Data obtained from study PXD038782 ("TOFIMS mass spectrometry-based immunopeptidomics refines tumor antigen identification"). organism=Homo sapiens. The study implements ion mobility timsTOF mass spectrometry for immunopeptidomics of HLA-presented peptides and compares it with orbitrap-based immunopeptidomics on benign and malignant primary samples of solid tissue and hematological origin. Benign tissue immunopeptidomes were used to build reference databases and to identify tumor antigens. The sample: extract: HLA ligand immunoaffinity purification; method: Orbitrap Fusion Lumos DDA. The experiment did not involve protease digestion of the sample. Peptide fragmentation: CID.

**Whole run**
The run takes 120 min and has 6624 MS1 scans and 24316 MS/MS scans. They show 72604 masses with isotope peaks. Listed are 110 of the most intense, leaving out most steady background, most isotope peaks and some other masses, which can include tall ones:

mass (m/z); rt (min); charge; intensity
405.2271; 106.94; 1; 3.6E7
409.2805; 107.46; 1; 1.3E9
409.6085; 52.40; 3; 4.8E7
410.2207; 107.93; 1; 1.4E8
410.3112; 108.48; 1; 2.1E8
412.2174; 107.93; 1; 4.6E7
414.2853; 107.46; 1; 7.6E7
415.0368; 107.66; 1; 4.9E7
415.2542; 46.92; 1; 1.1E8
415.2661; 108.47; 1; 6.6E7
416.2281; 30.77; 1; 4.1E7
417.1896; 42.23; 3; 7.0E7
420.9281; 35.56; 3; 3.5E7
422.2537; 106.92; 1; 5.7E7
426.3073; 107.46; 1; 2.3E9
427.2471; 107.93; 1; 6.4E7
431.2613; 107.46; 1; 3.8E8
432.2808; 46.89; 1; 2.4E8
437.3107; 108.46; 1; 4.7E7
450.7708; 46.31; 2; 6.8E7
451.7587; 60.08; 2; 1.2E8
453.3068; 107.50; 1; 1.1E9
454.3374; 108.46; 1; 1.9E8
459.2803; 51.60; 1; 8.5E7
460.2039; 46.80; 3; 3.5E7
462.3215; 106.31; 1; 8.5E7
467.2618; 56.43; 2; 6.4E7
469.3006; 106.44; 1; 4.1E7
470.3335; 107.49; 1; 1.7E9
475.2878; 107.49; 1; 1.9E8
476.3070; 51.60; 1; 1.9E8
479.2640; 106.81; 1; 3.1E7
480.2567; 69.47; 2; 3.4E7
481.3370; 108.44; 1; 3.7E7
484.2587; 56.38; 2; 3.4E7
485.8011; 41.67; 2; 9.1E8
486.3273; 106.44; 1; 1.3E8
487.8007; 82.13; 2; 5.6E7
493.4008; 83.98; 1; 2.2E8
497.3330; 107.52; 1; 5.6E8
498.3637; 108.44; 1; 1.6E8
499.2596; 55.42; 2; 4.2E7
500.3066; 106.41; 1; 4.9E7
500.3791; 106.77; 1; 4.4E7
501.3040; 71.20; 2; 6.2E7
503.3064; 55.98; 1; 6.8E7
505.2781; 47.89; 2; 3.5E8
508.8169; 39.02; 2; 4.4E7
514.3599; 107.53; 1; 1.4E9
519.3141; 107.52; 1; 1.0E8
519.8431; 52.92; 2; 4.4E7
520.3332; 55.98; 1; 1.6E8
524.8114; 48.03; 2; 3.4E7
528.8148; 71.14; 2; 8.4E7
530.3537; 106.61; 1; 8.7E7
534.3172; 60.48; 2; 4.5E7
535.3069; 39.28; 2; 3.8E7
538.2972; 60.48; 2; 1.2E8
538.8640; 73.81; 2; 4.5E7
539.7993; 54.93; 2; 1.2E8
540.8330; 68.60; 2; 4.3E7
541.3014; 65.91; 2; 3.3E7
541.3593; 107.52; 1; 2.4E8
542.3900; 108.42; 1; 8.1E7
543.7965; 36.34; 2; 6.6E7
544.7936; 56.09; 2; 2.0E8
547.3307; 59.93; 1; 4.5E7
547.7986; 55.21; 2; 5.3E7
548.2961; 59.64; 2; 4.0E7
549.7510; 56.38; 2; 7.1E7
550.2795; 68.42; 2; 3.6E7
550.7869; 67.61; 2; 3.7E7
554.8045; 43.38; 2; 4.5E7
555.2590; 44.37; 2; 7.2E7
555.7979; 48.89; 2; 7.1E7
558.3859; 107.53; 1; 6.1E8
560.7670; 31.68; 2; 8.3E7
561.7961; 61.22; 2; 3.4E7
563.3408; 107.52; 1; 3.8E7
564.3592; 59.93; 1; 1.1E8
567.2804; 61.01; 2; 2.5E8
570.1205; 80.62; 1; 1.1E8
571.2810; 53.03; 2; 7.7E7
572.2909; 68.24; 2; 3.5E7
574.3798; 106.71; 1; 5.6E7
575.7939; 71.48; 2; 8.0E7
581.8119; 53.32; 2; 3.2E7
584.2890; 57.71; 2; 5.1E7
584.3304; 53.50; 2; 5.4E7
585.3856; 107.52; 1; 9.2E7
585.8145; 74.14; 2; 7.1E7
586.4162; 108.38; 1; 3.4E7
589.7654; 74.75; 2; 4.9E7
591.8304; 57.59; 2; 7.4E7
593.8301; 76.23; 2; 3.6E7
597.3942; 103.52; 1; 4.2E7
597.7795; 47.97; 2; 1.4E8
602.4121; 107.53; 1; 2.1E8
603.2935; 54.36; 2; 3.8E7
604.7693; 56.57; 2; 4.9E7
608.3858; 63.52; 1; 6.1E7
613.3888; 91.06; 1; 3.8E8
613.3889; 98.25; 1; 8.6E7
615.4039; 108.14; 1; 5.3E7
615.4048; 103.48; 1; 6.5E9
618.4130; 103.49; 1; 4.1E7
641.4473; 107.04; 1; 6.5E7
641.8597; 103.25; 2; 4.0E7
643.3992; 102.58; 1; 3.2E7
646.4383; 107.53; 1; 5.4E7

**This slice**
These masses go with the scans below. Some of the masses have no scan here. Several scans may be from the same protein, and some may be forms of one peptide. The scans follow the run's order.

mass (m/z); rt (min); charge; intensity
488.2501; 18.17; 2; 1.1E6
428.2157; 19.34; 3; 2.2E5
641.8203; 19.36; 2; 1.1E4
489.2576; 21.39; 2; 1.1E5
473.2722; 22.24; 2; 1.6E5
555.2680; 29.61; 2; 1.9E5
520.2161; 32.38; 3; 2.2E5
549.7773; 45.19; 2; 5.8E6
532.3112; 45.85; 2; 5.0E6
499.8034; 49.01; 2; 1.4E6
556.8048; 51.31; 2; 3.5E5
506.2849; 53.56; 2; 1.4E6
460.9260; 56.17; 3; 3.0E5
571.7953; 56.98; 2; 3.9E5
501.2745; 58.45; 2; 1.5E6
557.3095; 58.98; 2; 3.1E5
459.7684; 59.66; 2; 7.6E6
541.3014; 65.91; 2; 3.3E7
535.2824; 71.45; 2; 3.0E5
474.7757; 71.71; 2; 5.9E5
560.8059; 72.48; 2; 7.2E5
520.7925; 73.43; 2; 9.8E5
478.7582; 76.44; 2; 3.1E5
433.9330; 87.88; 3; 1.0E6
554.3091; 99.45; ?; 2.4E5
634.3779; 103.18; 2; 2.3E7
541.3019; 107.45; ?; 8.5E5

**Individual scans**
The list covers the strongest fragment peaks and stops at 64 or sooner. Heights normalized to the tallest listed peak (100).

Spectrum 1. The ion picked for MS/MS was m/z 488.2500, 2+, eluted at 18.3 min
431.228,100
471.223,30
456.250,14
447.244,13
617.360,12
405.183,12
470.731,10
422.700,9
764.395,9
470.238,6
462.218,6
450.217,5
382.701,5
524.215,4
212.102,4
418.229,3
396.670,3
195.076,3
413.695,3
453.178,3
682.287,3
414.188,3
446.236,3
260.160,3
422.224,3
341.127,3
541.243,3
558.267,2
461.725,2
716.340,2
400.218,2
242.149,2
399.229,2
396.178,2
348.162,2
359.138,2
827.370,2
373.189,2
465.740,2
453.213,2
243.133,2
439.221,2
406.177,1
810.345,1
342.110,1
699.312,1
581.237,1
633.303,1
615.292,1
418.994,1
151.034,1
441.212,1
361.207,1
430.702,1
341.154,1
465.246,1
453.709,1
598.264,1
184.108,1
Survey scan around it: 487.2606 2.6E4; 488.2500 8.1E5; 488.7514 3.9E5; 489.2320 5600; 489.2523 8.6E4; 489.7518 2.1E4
Labelled peaks:
260.160: y2 +QL
361.207: y3 +T
418.229: y4 +G
617.360: y6 +KA
764.395: y7 +M[+15.9949]
382.701: y7^2+
431.228: y8^2+ +P
212.102: b2 +NP
359.138: b3 +M[+15.9949]
558.267: b5 +KA
615.292: b6 +G
716.340: b7 +T
422.700: b8^2+ +Q
242.149: y2-H2O
243.133: y2-NH3
400.218: y4-H2O
399.229: y8-CH4SO^2+
422.224: y8-H2O^2+
195.076: b2-NH3
341.127: b3-H2O
342.110: b3-NH3
541.243: b5-NH3
598.264: b6-NH3
699.312: b7-NH3
827.370: b8-NH3
413.695: b8-H2O^2+
414.188: b8-NH3^2+
184.108: a2
456.250: prec-CH4SO^2+
373.189: PM[+15.9949]K internal
Possible identities:
1. NPM[+15.9949]KAGTQL (0.99)

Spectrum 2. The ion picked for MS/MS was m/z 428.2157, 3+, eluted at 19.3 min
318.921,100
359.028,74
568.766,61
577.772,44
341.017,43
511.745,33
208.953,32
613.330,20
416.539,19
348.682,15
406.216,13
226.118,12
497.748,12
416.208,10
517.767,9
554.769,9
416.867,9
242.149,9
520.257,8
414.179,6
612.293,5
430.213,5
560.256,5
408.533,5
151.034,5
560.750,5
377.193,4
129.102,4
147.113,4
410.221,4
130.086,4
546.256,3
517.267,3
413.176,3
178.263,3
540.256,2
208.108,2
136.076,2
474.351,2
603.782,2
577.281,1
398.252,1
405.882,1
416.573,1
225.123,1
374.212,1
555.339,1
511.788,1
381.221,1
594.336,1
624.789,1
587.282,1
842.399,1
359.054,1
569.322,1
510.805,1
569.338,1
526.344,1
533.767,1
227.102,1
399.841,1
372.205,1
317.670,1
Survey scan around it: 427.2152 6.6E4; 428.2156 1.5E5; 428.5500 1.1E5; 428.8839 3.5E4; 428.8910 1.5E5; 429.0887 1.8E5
Labelled peaks:
147.113: y1 +K
587.282: y4 +YYN
377.193: b3 +RGY
540.256: b4 +Y
348.682: b5^2+ +R
430.213: b6^2+ +Y
511.745: b7^2+ +Y
568.766: b8^2+ +N
129.102: y1-H2O
130.086: y1-NH3
842.399: b6-NH3
560.256: b8-NH3^2+
136.076: Y immonium
Possible identities:
1. RGYYRYYNK (0.99)

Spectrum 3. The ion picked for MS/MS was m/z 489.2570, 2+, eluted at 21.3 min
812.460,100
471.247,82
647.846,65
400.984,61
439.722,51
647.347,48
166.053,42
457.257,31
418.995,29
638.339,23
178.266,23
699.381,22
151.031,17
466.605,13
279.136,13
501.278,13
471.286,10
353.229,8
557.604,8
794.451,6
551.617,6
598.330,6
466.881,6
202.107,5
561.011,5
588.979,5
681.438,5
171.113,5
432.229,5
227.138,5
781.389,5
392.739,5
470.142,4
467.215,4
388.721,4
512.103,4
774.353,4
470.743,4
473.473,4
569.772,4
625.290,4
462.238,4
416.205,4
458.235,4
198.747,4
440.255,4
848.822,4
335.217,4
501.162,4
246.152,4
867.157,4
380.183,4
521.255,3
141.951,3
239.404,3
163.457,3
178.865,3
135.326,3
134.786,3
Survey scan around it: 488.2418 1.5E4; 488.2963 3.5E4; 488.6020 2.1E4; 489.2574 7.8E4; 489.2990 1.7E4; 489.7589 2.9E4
Labelled peaks:
166.053: y1 +M[+15.9949]
279.136: y2 +L
380.183: y3 +T
625.290: y6 +SGT
781.389: y7 +R
439.722: y8^2+ +P
353.229: b3 +VPR
440.255: b4 +S
598.330: b6 +GT
699.381: b7 +T
812.460: b8 +L
335.217: b3-H2O
794.451: b8-H2O
457.257: prec-CH4SO^2+
Possible identities:
1. VPRSGTTLM[+15.9949] (0.99)

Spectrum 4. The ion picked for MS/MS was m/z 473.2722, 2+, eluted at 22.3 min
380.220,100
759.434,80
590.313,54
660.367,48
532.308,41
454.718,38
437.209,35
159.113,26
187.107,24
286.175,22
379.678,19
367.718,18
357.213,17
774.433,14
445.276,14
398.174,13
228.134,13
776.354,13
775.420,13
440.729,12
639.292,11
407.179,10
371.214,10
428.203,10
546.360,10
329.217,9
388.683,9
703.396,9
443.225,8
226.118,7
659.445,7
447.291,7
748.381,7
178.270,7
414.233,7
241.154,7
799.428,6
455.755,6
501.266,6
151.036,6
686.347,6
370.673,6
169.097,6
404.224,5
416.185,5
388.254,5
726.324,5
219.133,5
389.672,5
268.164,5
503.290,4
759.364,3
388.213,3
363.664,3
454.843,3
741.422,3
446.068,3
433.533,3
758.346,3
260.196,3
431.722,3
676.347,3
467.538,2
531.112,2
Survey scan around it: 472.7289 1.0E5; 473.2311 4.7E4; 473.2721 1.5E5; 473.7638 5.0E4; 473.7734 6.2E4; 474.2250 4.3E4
Labelled peaks:
260.196: y2 +LK
388.254: y3 +Q
445.276: y4 +G
532.308: y5 +S
660.367: y6 +Q
759.434: y7 +V
380.220: y7^2+
187.107: b2 +SV
286.175: b3 +V
414.233: b4 +Q
501.266: b5 +S
686.347: b7 +GQ
799.428: b8 +L
741.422: y7-H2O
371.214: y7-H2O^2+
169.097: b2-H2O
268.164: b3-H2O
159.113: a2
228.134: VQ internal
Possible identities:
1. SVVQSGQLK (0.99)
Another precursor seems to contribute: APSM[+15.9949]VHSSL (2+), giving y2 219.133, y4 443.225, b6 639.292, b7 726.324, y7 776.354

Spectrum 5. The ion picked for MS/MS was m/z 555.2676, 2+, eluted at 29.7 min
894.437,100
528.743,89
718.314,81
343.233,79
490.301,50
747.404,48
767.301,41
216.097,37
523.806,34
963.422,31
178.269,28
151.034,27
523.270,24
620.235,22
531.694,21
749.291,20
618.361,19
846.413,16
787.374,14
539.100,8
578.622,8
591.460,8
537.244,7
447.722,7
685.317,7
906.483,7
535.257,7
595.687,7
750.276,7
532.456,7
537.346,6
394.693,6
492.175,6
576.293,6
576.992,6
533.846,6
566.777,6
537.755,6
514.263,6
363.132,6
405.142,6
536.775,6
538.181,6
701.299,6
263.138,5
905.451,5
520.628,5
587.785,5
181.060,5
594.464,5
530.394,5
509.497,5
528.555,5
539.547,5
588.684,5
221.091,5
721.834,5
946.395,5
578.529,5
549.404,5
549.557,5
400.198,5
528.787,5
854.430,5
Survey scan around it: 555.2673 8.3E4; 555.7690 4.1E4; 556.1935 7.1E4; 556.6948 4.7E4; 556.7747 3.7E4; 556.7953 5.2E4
Labelled peaks:
343.233: y3 +PVK
490.301: y4 +F
618.361: y5 +Q
747.404: y6 +E
894.437: y7 +M[+15.9949]
447.722: y7^2+
216.097: b2 +SQ
363.132: b3 +M[+15.9949]
492.175: b4 +E
620.235: b5 +Q
767.301: b6 +F
963.422: b8 +PV
749.291: b6-H2O
750.276: b6-NH3
946.395: b8-NH3
523.270: prec-CH4SO^2+
405.142: QM[+15.9949]E internal
Possible identities:
1. SQM[+15.9949]EQFPVK (0.99)

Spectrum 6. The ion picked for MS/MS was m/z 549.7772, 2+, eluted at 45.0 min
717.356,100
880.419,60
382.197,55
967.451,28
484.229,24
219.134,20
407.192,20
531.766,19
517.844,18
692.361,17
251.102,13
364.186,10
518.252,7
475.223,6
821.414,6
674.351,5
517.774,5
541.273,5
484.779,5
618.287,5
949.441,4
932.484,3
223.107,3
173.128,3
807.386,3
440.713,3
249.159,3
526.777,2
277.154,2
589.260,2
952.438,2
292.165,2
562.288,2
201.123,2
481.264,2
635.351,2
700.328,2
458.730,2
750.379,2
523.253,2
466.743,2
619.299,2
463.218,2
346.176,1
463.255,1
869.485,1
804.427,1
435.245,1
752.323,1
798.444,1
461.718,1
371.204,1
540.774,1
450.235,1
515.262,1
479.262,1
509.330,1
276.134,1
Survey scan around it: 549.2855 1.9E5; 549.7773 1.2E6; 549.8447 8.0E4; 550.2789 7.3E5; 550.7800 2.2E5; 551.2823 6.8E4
Labelled peaks:
219.134: y2 +SI
382.197: y3 +Y
481.264: y4 +V
692.361: y6 +PN
807.386: y7 +D
292.165: b2 +KY
407.192: b3 +D
618.287: b5 +PN
717.356: b6 +V
880.419: b7 +Y
440.713: b7^2+
967.451: b8 +S
484.229: b8^2+
201.123: y2-H2O
364.186: y3-H2O
463.255: y4-H2O
674.351: y6-H2O
952.438: y8-H2O
700.328: b6-NH3
949.441: b8-H2O
475.223: b8-H2O^2+
540.774: prec-H2O^2+
223.107: YS-CO internal
251.102: YS internal
Possible identities:
1. KYDPNVYSI (0.99)
Another precursor seems to contribute: LYADVGGKQF (2+), giving b2 277.154, b4 463.218, y4 479.262, b5 562.288, y6 635.351, y7 750.379, b8 804.427, y8 821.414, b9 932.484

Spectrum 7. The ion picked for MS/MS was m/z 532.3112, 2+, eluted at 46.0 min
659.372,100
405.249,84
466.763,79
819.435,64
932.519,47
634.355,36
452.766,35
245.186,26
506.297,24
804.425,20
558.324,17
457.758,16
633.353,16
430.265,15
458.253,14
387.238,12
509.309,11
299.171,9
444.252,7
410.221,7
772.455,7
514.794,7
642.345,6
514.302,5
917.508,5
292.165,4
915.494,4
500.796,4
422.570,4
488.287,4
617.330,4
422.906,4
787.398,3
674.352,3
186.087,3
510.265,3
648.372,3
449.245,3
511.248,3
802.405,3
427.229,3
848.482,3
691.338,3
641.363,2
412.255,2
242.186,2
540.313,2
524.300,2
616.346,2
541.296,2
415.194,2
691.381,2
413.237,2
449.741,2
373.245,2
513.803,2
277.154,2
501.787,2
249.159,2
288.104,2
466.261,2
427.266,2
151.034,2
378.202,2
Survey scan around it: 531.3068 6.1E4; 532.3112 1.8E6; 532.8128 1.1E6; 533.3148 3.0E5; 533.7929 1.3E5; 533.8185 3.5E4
Labelled peaks:
245.186: y2 +LL
373.245: y3 +Q
430.265: y4 +G
558.324: y5 +Q
659.372: y6 +T
772.455: y7 +I
292.165: b2 +KY
405.249: b3 +I
506.297: b4 +T
634.355: b5 +Q
691.381: b6 +G
819.435: b7 +Q
410.221: b7^2+
932.519: b8 +L
466.763: b8^2+
412.255: y4-H2O
413.237: y4-NH3
541.296: y5-NH3
641.363: y6-H2O
642.345: y6-NH3
917.508: y8-H2O
387.238: b3-H2O
488.287: b4-H2O
616.346: b5-H2O
617.330: b5-NH3
674.352: b6-NH3
802.405: b7-NH3
915.494: b8-NH3
457.758: b8-H2O^2+
458.253: b8-NH3^2+
186.087: QG internal
249.159: YI-CO internal
277.154: YI internal
299.171: GQL internal
378.202: YIT internal
415.194: TQGQ internal
427.229: QGQL internal
Possible identities:
1. KYITQGQLL (0.99)

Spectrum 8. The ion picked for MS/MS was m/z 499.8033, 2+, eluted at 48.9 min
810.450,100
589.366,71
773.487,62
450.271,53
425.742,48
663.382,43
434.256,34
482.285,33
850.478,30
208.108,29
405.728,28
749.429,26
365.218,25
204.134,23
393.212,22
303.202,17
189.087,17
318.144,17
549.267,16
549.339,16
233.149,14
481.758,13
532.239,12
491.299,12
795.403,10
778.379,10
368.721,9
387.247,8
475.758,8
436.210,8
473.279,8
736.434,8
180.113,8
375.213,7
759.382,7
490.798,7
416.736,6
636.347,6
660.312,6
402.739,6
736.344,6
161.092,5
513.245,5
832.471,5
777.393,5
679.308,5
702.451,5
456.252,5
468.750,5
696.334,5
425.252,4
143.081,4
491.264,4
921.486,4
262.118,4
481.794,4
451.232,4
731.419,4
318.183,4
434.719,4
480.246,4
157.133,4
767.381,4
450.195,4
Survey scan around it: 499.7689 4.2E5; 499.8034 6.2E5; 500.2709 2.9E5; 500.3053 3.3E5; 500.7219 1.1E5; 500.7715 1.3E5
Labelled peaks:
233.149: y2 +TL
589.366: y5 +SRL
702.451: y6 +I
773.487: y7 +A
387.247: y7^2+
434.256: b8^2+
208.108: b2-H2O
393.212: b4-NH3
480.246: b5-NH3
636.347: b6-NH3
318.183: b6-H2O^2+
749.429: b7-NH3
850.478: b8-NH3
425.252: b8-H2O^2+
425.742: b8-NH3^2+
490.798: prec-H2O^2+
Possible identities:
1. QPAISRLTL (0.95)
Another precursor seems to contribute: STFNVFVGK (2+), giving b2 189.087, y2 204.134, y3 303.202, b4 450.195, y4 450.271, b5 549.267, y5 549.339, y6 663.382, b6 696.334, b7 795.403, y7 810.450

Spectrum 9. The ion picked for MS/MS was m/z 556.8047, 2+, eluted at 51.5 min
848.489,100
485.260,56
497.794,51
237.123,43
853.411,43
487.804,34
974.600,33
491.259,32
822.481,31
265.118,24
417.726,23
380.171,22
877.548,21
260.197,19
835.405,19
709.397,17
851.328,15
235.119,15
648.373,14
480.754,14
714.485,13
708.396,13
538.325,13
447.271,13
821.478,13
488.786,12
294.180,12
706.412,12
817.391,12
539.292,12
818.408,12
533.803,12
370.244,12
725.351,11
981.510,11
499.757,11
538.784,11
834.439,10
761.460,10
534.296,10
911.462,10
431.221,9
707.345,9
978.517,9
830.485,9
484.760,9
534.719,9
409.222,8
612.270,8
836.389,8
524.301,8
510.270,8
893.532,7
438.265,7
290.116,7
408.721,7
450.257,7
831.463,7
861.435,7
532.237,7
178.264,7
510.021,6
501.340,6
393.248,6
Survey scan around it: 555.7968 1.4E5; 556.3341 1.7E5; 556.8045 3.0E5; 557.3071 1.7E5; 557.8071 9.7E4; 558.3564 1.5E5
Labelled peaks:
260.197: y2 +KI
501.340: y4 +IQ
648.373: y5 +M[+15.9949]
761.460: y6 +I
848.489: y7 +S
265.118: b2 +TY
612.270: b5 +SIM[+15.9949]
725.351: b6 +I
853.411: b7 +Q
981.510: b8 +K
491.259: b8^2+
370.244: y3-H2O
830.485: y7-H2O
831.463: y7-NH3
707.345: b6-H2O
835.405: b7-H2O
836.389: b7-NH3
237.123: a2
Possible identities:
1. TYSIM[+15.9949]IQKI (0.99)

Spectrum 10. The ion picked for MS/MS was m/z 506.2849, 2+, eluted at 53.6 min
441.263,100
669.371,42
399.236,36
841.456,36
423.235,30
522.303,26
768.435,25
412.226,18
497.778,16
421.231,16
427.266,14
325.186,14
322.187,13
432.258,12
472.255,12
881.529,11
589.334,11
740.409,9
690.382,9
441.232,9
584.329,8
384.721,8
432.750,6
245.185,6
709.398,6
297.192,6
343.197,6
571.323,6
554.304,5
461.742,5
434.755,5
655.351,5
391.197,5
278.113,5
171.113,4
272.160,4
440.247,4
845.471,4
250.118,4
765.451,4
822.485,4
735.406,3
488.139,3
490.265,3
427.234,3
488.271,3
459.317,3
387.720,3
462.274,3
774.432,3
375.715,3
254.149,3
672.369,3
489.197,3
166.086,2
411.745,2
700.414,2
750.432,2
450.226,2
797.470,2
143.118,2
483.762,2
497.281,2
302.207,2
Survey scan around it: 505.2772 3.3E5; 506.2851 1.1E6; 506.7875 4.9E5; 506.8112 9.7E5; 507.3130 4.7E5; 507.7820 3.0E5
Labelled peaks:
322.187: y2 +FR
423.235: y3 +T
522.303: y4 +V
669.371: y5 +F
740.409: y6 +A
841.456: y7 +T
421.231: y7^2+
171.113: b2 +AV
272.160: b3 +T
343.197: b4 +A
490.265: b5 +F
589.334: b6 +V
690.382: b7 +T
412.226: y7-H2O^2+
254.149: b3-H2O
325.186: b4-H2O
472.255: b5-H2O
571.323: b6-H2O
672.369: b7-H2O
143.118: a2
462.274: a5
497.281: prec-H2O^2+
Possible identities:
1. AVTAFVTFR (0.99)
Another precursor seems to contribute: NPRSVTLLI (2+), giving y2 245.185, y4 459.317, b5 554.304, b6 655.351, b7 768.435

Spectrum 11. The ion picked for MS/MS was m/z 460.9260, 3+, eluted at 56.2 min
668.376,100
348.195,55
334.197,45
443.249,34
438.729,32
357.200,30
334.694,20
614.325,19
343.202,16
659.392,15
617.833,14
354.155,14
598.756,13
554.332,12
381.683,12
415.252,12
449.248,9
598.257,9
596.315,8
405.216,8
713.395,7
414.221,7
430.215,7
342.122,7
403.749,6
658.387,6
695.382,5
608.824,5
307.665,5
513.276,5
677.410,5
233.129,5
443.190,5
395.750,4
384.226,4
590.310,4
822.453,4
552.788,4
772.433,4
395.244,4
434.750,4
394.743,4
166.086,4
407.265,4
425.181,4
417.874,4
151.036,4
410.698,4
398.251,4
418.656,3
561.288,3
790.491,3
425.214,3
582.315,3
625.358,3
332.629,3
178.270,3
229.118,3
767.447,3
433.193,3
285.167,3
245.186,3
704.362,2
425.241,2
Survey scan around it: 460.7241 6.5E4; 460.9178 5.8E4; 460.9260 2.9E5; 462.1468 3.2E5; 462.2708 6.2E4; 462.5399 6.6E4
Labelled peaks:
407.265: y3 +FLK
554.332: y4 +F
668.376: y5 +N
334.694: y5^2+
767.447: y6 +V
384.226: y6^2+
434.750: y7^2+ +T
285.167: b2 +RQ
398.251: b3 +L
513.276: b4 +D
614.325: b5 +T
307.665: b5^2+
713.395: b6 +V
357.200: b6^2+
414.221: b7^2+ +N
561.288: b9^2+ +FF
617.833: b10^2+ +L
596.315: b5-H2O
695.382: b6-H2O
348.195: b6-H2O^2+
405.216: b7-H2O^2+
608.824: b10-H2O^2+
229.118: LD internal
Possible identities:
1. RQLDTVNFFLK (0.99)

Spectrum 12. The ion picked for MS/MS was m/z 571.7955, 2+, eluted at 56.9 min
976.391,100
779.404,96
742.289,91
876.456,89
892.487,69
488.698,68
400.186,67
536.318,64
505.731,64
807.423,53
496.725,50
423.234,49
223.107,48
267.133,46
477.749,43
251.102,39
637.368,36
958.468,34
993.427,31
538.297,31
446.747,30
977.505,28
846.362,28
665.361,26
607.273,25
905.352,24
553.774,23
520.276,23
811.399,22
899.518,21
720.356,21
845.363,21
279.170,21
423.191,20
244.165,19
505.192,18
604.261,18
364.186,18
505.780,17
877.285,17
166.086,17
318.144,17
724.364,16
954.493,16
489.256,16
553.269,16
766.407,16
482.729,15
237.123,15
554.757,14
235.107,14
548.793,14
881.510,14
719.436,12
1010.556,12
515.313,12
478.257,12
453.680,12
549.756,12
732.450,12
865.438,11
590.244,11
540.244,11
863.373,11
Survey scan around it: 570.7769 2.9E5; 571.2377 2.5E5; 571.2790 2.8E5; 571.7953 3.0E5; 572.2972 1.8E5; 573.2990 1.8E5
Labelled peaks:
166.086: y1 +F
267.133: y2 +T
423.234: y3 +R
536.318: y4 +L
665.361: y5 +E
779.404: y6 +N
892.487: y7 +I
446.747: y7^2+
251.102: b2 +SY
364.186: b3 +I
607.273: b5 +NE
720.356: b6 +L
876.456: b7 +R
977.505: b8 +T
489.256: b8^2+
590.244: b5-NH3
223.107: a2
Possible identities:
1. SYINELRTF (0.99)
Another precursor seems to contribute: GQFSGFPFEK (2+), giving y4 520.276, y6 724.364, y7 811.399, y8 958.468

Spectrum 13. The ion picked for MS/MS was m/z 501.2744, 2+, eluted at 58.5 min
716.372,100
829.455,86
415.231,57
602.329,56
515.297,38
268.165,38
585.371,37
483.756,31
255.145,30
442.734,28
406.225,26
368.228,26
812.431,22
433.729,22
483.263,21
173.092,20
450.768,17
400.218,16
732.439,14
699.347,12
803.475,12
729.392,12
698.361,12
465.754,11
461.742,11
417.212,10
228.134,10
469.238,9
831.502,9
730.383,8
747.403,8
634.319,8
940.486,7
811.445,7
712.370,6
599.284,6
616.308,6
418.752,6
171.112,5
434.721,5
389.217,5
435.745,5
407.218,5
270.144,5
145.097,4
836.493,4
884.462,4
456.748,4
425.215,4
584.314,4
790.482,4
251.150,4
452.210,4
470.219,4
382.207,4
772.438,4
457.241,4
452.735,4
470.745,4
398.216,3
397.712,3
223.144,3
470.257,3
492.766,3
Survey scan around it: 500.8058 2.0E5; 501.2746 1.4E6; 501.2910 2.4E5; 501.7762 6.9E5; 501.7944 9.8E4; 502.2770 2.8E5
Labelled peaks:
255.145: y2 +HV
368.228: y3 +I
515.297: y4 +F
602.329: y5 +S
716.372: y6 +N
829.455: y7 +L
415.231: y7^2+
465.754: y8^2+ +T
173.092: b2 +AT
400.218: b4 +LN
634.319: b6 +SF
747.403: b7 +I
884.462: b8 +H
442.734: b8^2+
584.314: y5-H2O
698.361: y6-H2O
699.347: y6-NH3
811.445: y7-H2O
812.431: y7-NH3
406.225: y7-H2O^2+
456.748: y8-H2O^2+
457.241: y8-NH3^2+
268.165: b3-H2O
382.207: b4-H2O
469.238: b5-H2O
470.219: b5-NH3
616.308: b6-H2O
729.392: b7-H2O
730.383: b7-NH3
433.729: b8-H2O^2+
145.097: a2
228.134: LN internal
251.150: IH internal
398.216: FIH internal
Possible identities:
1. ATLNSFIHV (0.99)

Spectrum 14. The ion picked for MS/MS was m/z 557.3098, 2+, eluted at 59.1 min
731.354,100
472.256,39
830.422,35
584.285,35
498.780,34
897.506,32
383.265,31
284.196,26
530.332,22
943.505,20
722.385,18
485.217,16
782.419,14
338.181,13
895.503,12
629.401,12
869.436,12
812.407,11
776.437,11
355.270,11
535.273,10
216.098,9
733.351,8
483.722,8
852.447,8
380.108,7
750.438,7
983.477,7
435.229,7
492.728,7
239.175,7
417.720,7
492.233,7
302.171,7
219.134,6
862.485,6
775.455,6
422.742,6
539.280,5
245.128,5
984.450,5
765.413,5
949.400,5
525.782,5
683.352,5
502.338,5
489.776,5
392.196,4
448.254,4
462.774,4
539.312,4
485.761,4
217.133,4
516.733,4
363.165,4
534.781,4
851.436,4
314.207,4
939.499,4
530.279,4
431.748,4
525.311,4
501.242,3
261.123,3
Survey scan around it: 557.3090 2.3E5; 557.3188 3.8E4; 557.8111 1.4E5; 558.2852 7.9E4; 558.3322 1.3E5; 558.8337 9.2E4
Labelled peaks:
338.181: y2 +YR
485.217: y3 +M[+15.9949]
584.285: y4 +V
731.354: y5 +F
830.422: y6 +V
943.505: y7 +L
472.256: y7^2+
284.196: b3 +AVL
383.265: b4 +V
530.332: b5 +F
629.401: b6 +V
776.437: b7 +M[+15.9949]
939.499: b8 +Y
355.270: a4
502.338: a5
525.311: prec-CH4SO^2+
Possible identities:
1. AVLVFVM[+15.9949]YR (0.99)

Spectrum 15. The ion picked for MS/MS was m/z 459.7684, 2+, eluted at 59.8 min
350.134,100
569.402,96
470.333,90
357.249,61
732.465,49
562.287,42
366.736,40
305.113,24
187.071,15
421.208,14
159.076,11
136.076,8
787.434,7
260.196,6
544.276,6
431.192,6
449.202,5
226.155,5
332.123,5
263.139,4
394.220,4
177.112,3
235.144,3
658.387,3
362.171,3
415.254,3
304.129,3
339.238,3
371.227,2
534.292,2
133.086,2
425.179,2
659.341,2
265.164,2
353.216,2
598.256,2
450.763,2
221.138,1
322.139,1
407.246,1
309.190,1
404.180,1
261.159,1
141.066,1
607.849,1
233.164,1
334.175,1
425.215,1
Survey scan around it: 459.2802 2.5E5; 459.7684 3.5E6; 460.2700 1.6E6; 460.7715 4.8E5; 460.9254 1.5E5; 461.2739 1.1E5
Labelled peaks:
260.196: y2 +KL
357.249: y3 +P
470.333: y4 +L
569.402: y5 +V
732.465: y6 +Y
366.736: y6^2+
187.071: b2 +DA
350.134: b3 +Y
449.202: b4 +V
562.287: b5 +L
659.341: b6 +P
787.434: b7 +K
394.220: b7^2+
339.238: y3-H2O
332.123: b3-H2O
431.192: b4-H2O
544.276: b5-H2O
159.076: a2
322.139: a3
421.208: a4
534.292: a5
450.763: prec-H2O^2+
226.155: PK internal
235.144: YV-CO internal
263.139: YV internal
334.175: AYV internal
136.076: Y immonium
Possible identities:
1. DAYVLPKL (0.99)

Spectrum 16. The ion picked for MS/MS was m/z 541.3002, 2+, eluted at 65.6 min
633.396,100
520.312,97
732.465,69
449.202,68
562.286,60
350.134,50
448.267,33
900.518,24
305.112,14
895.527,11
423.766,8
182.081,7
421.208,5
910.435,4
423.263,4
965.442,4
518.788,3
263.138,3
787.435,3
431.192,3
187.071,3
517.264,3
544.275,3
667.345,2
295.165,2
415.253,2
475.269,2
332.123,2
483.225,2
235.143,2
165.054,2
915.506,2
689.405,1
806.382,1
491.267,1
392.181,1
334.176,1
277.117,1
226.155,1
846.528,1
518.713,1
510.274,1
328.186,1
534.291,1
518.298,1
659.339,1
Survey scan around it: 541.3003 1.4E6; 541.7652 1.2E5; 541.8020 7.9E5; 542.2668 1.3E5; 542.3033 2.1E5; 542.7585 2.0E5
Compared with scan 15, the neutral mass is about 163.06 Da heavier. Shared peaks include scan 15's b2, b3, b4, b5, b6 and b7. Shifted by that mass: that scan's y2 to 423.263 (y3 here), y3 to 520.312 (y4 here), y4 to 633.396 (y5 here), y5 to 732.465 (y6 here), y6 to 895.527 (y7 here).
Labelled peaks:
182.081: y1 +Y
295.165: y2 +L
423.263: y3 +K
520.312: y4 +P
633.396: y5 +L
732.465: y6 +V
895.527: y7 +Y
448.267: y7^2+
187.071: b2 +DA
350.134: b3 +Y
449.202: b4 +V
562.286: b5 +L
659.339: b6 +P
787.435: b7 +K
900.518: b8 +L
475.269: y8-NH3^2+
332.123: b3-H2O
431.192: b4-H2O
544.275: b5-H2O
421.208: a4
534.291: a5
226.155: PK internal
235.143: YV-CO internal
263.138: YV internal
334.176: AYV internal
Possible identities:
1. DAYVLPKLY (0.99)

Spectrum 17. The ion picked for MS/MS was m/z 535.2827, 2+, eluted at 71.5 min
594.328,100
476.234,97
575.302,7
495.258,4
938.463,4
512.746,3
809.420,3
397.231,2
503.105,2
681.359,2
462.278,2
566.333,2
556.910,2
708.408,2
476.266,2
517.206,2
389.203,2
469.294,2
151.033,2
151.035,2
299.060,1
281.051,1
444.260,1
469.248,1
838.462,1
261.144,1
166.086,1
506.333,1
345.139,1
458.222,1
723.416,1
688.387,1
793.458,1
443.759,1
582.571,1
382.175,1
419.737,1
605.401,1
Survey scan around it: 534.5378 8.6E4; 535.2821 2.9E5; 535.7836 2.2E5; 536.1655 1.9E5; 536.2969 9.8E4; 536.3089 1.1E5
Labelled peaks:
261.144: y2 +EL
389.203: y3 +Q
476.234: y4 +S
575.302: y5 +V
688.387: y6 +L
382.175: b3 +FYA
495.258: b4 +L
594.328: b5 +V
681.359: b6 +S
809.420: b7 +Q
938.463: b8 +E
458.222: y4-H2O
566.333: a5
345.139: SQE internal
Possible identities:
1. FYALVSQEL (0.99)

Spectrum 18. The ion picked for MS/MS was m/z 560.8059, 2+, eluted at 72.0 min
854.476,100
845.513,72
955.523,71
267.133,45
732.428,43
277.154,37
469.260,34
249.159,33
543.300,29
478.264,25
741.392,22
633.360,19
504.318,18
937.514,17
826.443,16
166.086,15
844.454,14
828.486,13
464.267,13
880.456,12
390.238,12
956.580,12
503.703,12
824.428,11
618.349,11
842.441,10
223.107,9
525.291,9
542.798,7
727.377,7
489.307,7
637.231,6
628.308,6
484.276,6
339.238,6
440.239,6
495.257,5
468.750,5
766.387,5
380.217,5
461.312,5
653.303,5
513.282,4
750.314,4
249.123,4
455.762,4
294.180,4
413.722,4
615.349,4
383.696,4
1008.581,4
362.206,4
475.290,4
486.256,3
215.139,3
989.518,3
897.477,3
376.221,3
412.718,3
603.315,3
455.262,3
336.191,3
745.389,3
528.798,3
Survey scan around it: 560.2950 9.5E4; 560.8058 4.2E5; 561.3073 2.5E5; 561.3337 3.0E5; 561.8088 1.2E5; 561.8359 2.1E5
Labelled peaks:
166.086: y1 +F
267.133: y2 +T
380.217: y3 +L
745.389: y6 +HDL
844.454: y7 +V
277.154: b2 +IY
376.221: b3 +V
513.282: b4 +H
628.308: b5 +D
741.392: b6 +L
854.476: b7 +L
955.523: b8 +T
478.264: b8^2+
249.123: y2-H2O
362.206: y3-H2O
475.290: y4-H2O
727.377: y6-H2O
826.443: y7-H2O
413.722: y7-H2O^2+
495.257: y8-H2O^2+
937.514: b8-H2O
469.260: b8-H2O^2+
249.159: a2
215.139: LT internal
Possible identities:
1. IYVHDLLTF (0.99)
Another precursor seems to contribute: LYIVEPLKF (2+), giving y2 294.180, b3 390.238, b4 489.307, y4 504.318, b5 618.349, y5 633.360, y6 732.428, b7 828.486, y7 845.513, b8 956.580, y8 1008.581

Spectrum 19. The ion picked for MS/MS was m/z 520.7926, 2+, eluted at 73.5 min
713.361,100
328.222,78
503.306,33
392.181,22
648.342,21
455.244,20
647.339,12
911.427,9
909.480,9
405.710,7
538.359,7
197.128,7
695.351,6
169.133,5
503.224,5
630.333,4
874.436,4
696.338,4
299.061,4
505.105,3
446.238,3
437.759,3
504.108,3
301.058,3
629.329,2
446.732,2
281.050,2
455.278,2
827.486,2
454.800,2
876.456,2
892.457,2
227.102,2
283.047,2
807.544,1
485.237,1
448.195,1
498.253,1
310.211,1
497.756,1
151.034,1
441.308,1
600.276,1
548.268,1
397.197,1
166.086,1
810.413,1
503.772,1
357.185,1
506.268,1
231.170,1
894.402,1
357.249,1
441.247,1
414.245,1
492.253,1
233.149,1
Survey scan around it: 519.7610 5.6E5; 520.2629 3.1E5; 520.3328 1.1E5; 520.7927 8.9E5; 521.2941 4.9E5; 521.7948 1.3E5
Labelled peaks:
231.170: y2 +VL
328.222: y3 +P
441.308: y4 +L
538.359: y5 +P
503.224: b4
600.276: b5 +P
713.361: b6 +L
810.413: b7 +P
909.480: b8 +V
310.211: y3-H2O
695.351: b6-H2O
696.338: b6-NH3
892.457: b8-NH3
169.133: PV-CO internal
197.128: PV internal
Possible identities:
1. QYPNPLPVL (0.99)

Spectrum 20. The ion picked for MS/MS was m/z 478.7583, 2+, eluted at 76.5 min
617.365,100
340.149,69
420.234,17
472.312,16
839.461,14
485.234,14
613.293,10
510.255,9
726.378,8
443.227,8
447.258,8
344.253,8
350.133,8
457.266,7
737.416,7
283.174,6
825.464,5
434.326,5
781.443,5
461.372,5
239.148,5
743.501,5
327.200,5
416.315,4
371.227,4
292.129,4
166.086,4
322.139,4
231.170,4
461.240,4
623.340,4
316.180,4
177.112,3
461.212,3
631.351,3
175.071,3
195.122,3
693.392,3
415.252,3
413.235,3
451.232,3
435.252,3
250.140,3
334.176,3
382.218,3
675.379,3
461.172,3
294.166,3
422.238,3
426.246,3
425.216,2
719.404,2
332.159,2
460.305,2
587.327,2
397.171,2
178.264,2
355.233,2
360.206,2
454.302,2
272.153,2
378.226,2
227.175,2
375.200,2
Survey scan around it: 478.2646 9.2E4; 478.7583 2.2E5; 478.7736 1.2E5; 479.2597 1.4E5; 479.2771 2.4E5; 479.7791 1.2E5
Labelled peaks:
166.086: y1 +F
340.149: y3 +SS
510.255: y5 +GL
623.340: y6 +I
334.176: b3 +AYV
447.258: b4 +I
617.365: b6 +GL
322.139: y3-H2O
175.071: SS internal
371.227: IGLS internal
Possible identities:
1. AYVIGLSSF (0.70)
2. FSVLGLFSS (0.15)
3. LGYLGLSFS (0.15)
More than one peptide fits the precursor and some of the fragments.

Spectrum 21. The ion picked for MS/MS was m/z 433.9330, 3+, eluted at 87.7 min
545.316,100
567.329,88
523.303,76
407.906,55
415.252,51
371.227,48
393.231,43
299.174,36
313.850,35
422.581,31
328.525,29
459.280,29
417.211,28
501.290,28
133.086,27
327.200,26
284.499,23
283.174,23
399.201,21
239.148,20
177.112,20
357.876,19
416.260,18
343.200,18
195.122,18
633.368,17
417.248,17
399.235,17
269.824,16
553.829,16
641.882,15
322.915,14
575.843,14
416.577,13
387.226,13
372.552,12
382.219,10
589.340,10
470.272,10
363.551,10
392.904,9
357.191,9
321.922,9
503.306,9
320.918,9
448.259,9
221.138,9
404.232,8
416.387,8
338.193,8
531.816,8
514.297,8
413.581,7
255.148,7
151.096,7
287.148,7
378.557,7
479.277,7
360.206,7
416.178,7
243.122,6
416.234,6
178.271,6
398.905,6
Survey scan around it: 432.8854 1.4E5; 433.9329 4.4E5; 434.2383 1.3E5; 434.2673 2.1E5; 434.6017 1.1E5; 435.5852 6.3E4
Labelled peaks: -
Possible identities: no peptide assigned

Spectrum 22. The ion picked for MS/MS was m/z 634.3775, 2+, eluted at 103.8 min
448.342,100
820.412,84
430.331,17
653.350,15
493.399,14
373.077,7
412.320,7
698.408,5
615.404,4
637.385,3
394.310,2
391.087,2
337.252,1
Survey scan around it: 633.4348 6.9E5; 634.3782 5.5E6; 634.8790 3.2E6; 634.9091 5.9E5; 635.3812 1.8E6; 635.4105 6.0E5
Labelled peaks: -
Possible identities: not identified

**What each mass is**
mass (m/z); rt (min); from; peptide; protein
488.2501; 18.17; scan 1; NPM[+15.9949]KAGTQL; ITGAV
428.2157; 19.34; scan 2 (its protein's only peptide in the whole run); RGYYRYYNK; ATP5MF (rests on one peptide)
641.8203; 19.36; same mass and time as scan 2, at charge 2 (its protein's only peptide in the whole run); RGYYRYYNK; ATP5MF (rests on one peptide)
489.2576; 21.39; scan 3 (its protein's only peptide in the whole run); VPRSGTTLM[+15.9949]; TPST1 (or a close relative) (rests on one peptide)
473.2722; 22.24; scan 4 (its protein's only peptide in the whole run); SVVQSGQLK; ENGASE (rests on one peptide)
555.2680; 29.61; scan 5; SQM[+15.9949]EQFPVK; TRIP12
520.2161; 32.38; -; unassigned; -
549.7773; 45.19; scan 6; KYDPNVYSI; ITGAV
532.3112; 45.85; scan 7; KYITQGQLL; ELOVL5
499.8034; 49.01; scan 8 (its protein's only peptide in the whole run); QPAISRLTL; PRODH (rests on one peptide)
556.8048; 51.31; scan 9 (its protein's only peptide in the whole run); TYSIM[+15.9949]IQKI; TRPV4 (rests on one peptide)
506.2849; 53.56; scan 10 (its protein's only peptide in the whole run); AVTAFVTFR; RNF121 (rests on one peptide)
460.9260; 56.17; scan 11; RQLDTVNFFLK; SPG11
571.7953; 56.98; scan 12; SYINELRTF; SPG11
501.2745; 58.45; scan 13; ATLNSFIHV; ELOVL5
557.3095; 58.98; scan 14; AVLVFVM[+15.9949]YR; ITGAV
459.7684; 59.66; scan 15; DAYVLPKL; RPS26P11 (or a close relative)
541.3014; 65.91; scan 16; DAYVLPKLY; RPS26P11 (or a close relative)
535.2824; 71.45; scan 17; FYALVSQEL; TRIP12
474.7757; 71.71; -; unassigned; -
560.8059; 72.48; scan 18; IYVHDLLTF; VPS39
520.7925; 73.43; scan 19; QYPNPLPVL; VPS39
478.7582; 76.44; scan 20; AYVIGLSSF (uncertain); SPG11, if the peptide is right
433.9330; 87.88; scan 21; unassigned; -
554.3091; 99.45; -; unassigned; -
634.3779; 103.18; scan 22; unassigned; -
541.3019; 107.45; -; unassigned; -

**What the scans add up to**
- Scans 1, 6 and 14: 3 peptides of Integrin alpha-V (ITGAV, P06756). These scans cover residues 224-232, 715-723 and 1009-1017 of its 1048 residues.
- Scans 5 and 17: 2 peptides of E3 ubiquitin-protein ligase TRIP12 (TRIP12, Q14669). These scans cover residues 1227-1235 and 1634-1642 of its 1992 residues.
- Scans 7 and 13: 2 peptides of Very long chain fatty acid elongase 5 (ELOVL5, Q9NYP7). These scans cover residues 170-178 and 200-208 of its 299 residues.
- Scans 11 and 12: 2 peptides of Spatacsin (SPG11, Q96JI7). These scans cover residues 540-550 and 645-653 of its 2443 residues. Scan 20 may belong here too.
- Scans 15 and 16: 2 peptides of Putative ribosomal protein eS26-like (RPS26P11, Q5JNZ5). These scans cover residues 60-68 of its 115 residues. Each could also come from a close relative.
- Scans 18 and 19: 2 peptides of Vam6/Vps39-like protein (VPS39, Q96JC1). These scans cover residues 97-105 and 396-404 of its 886 residues.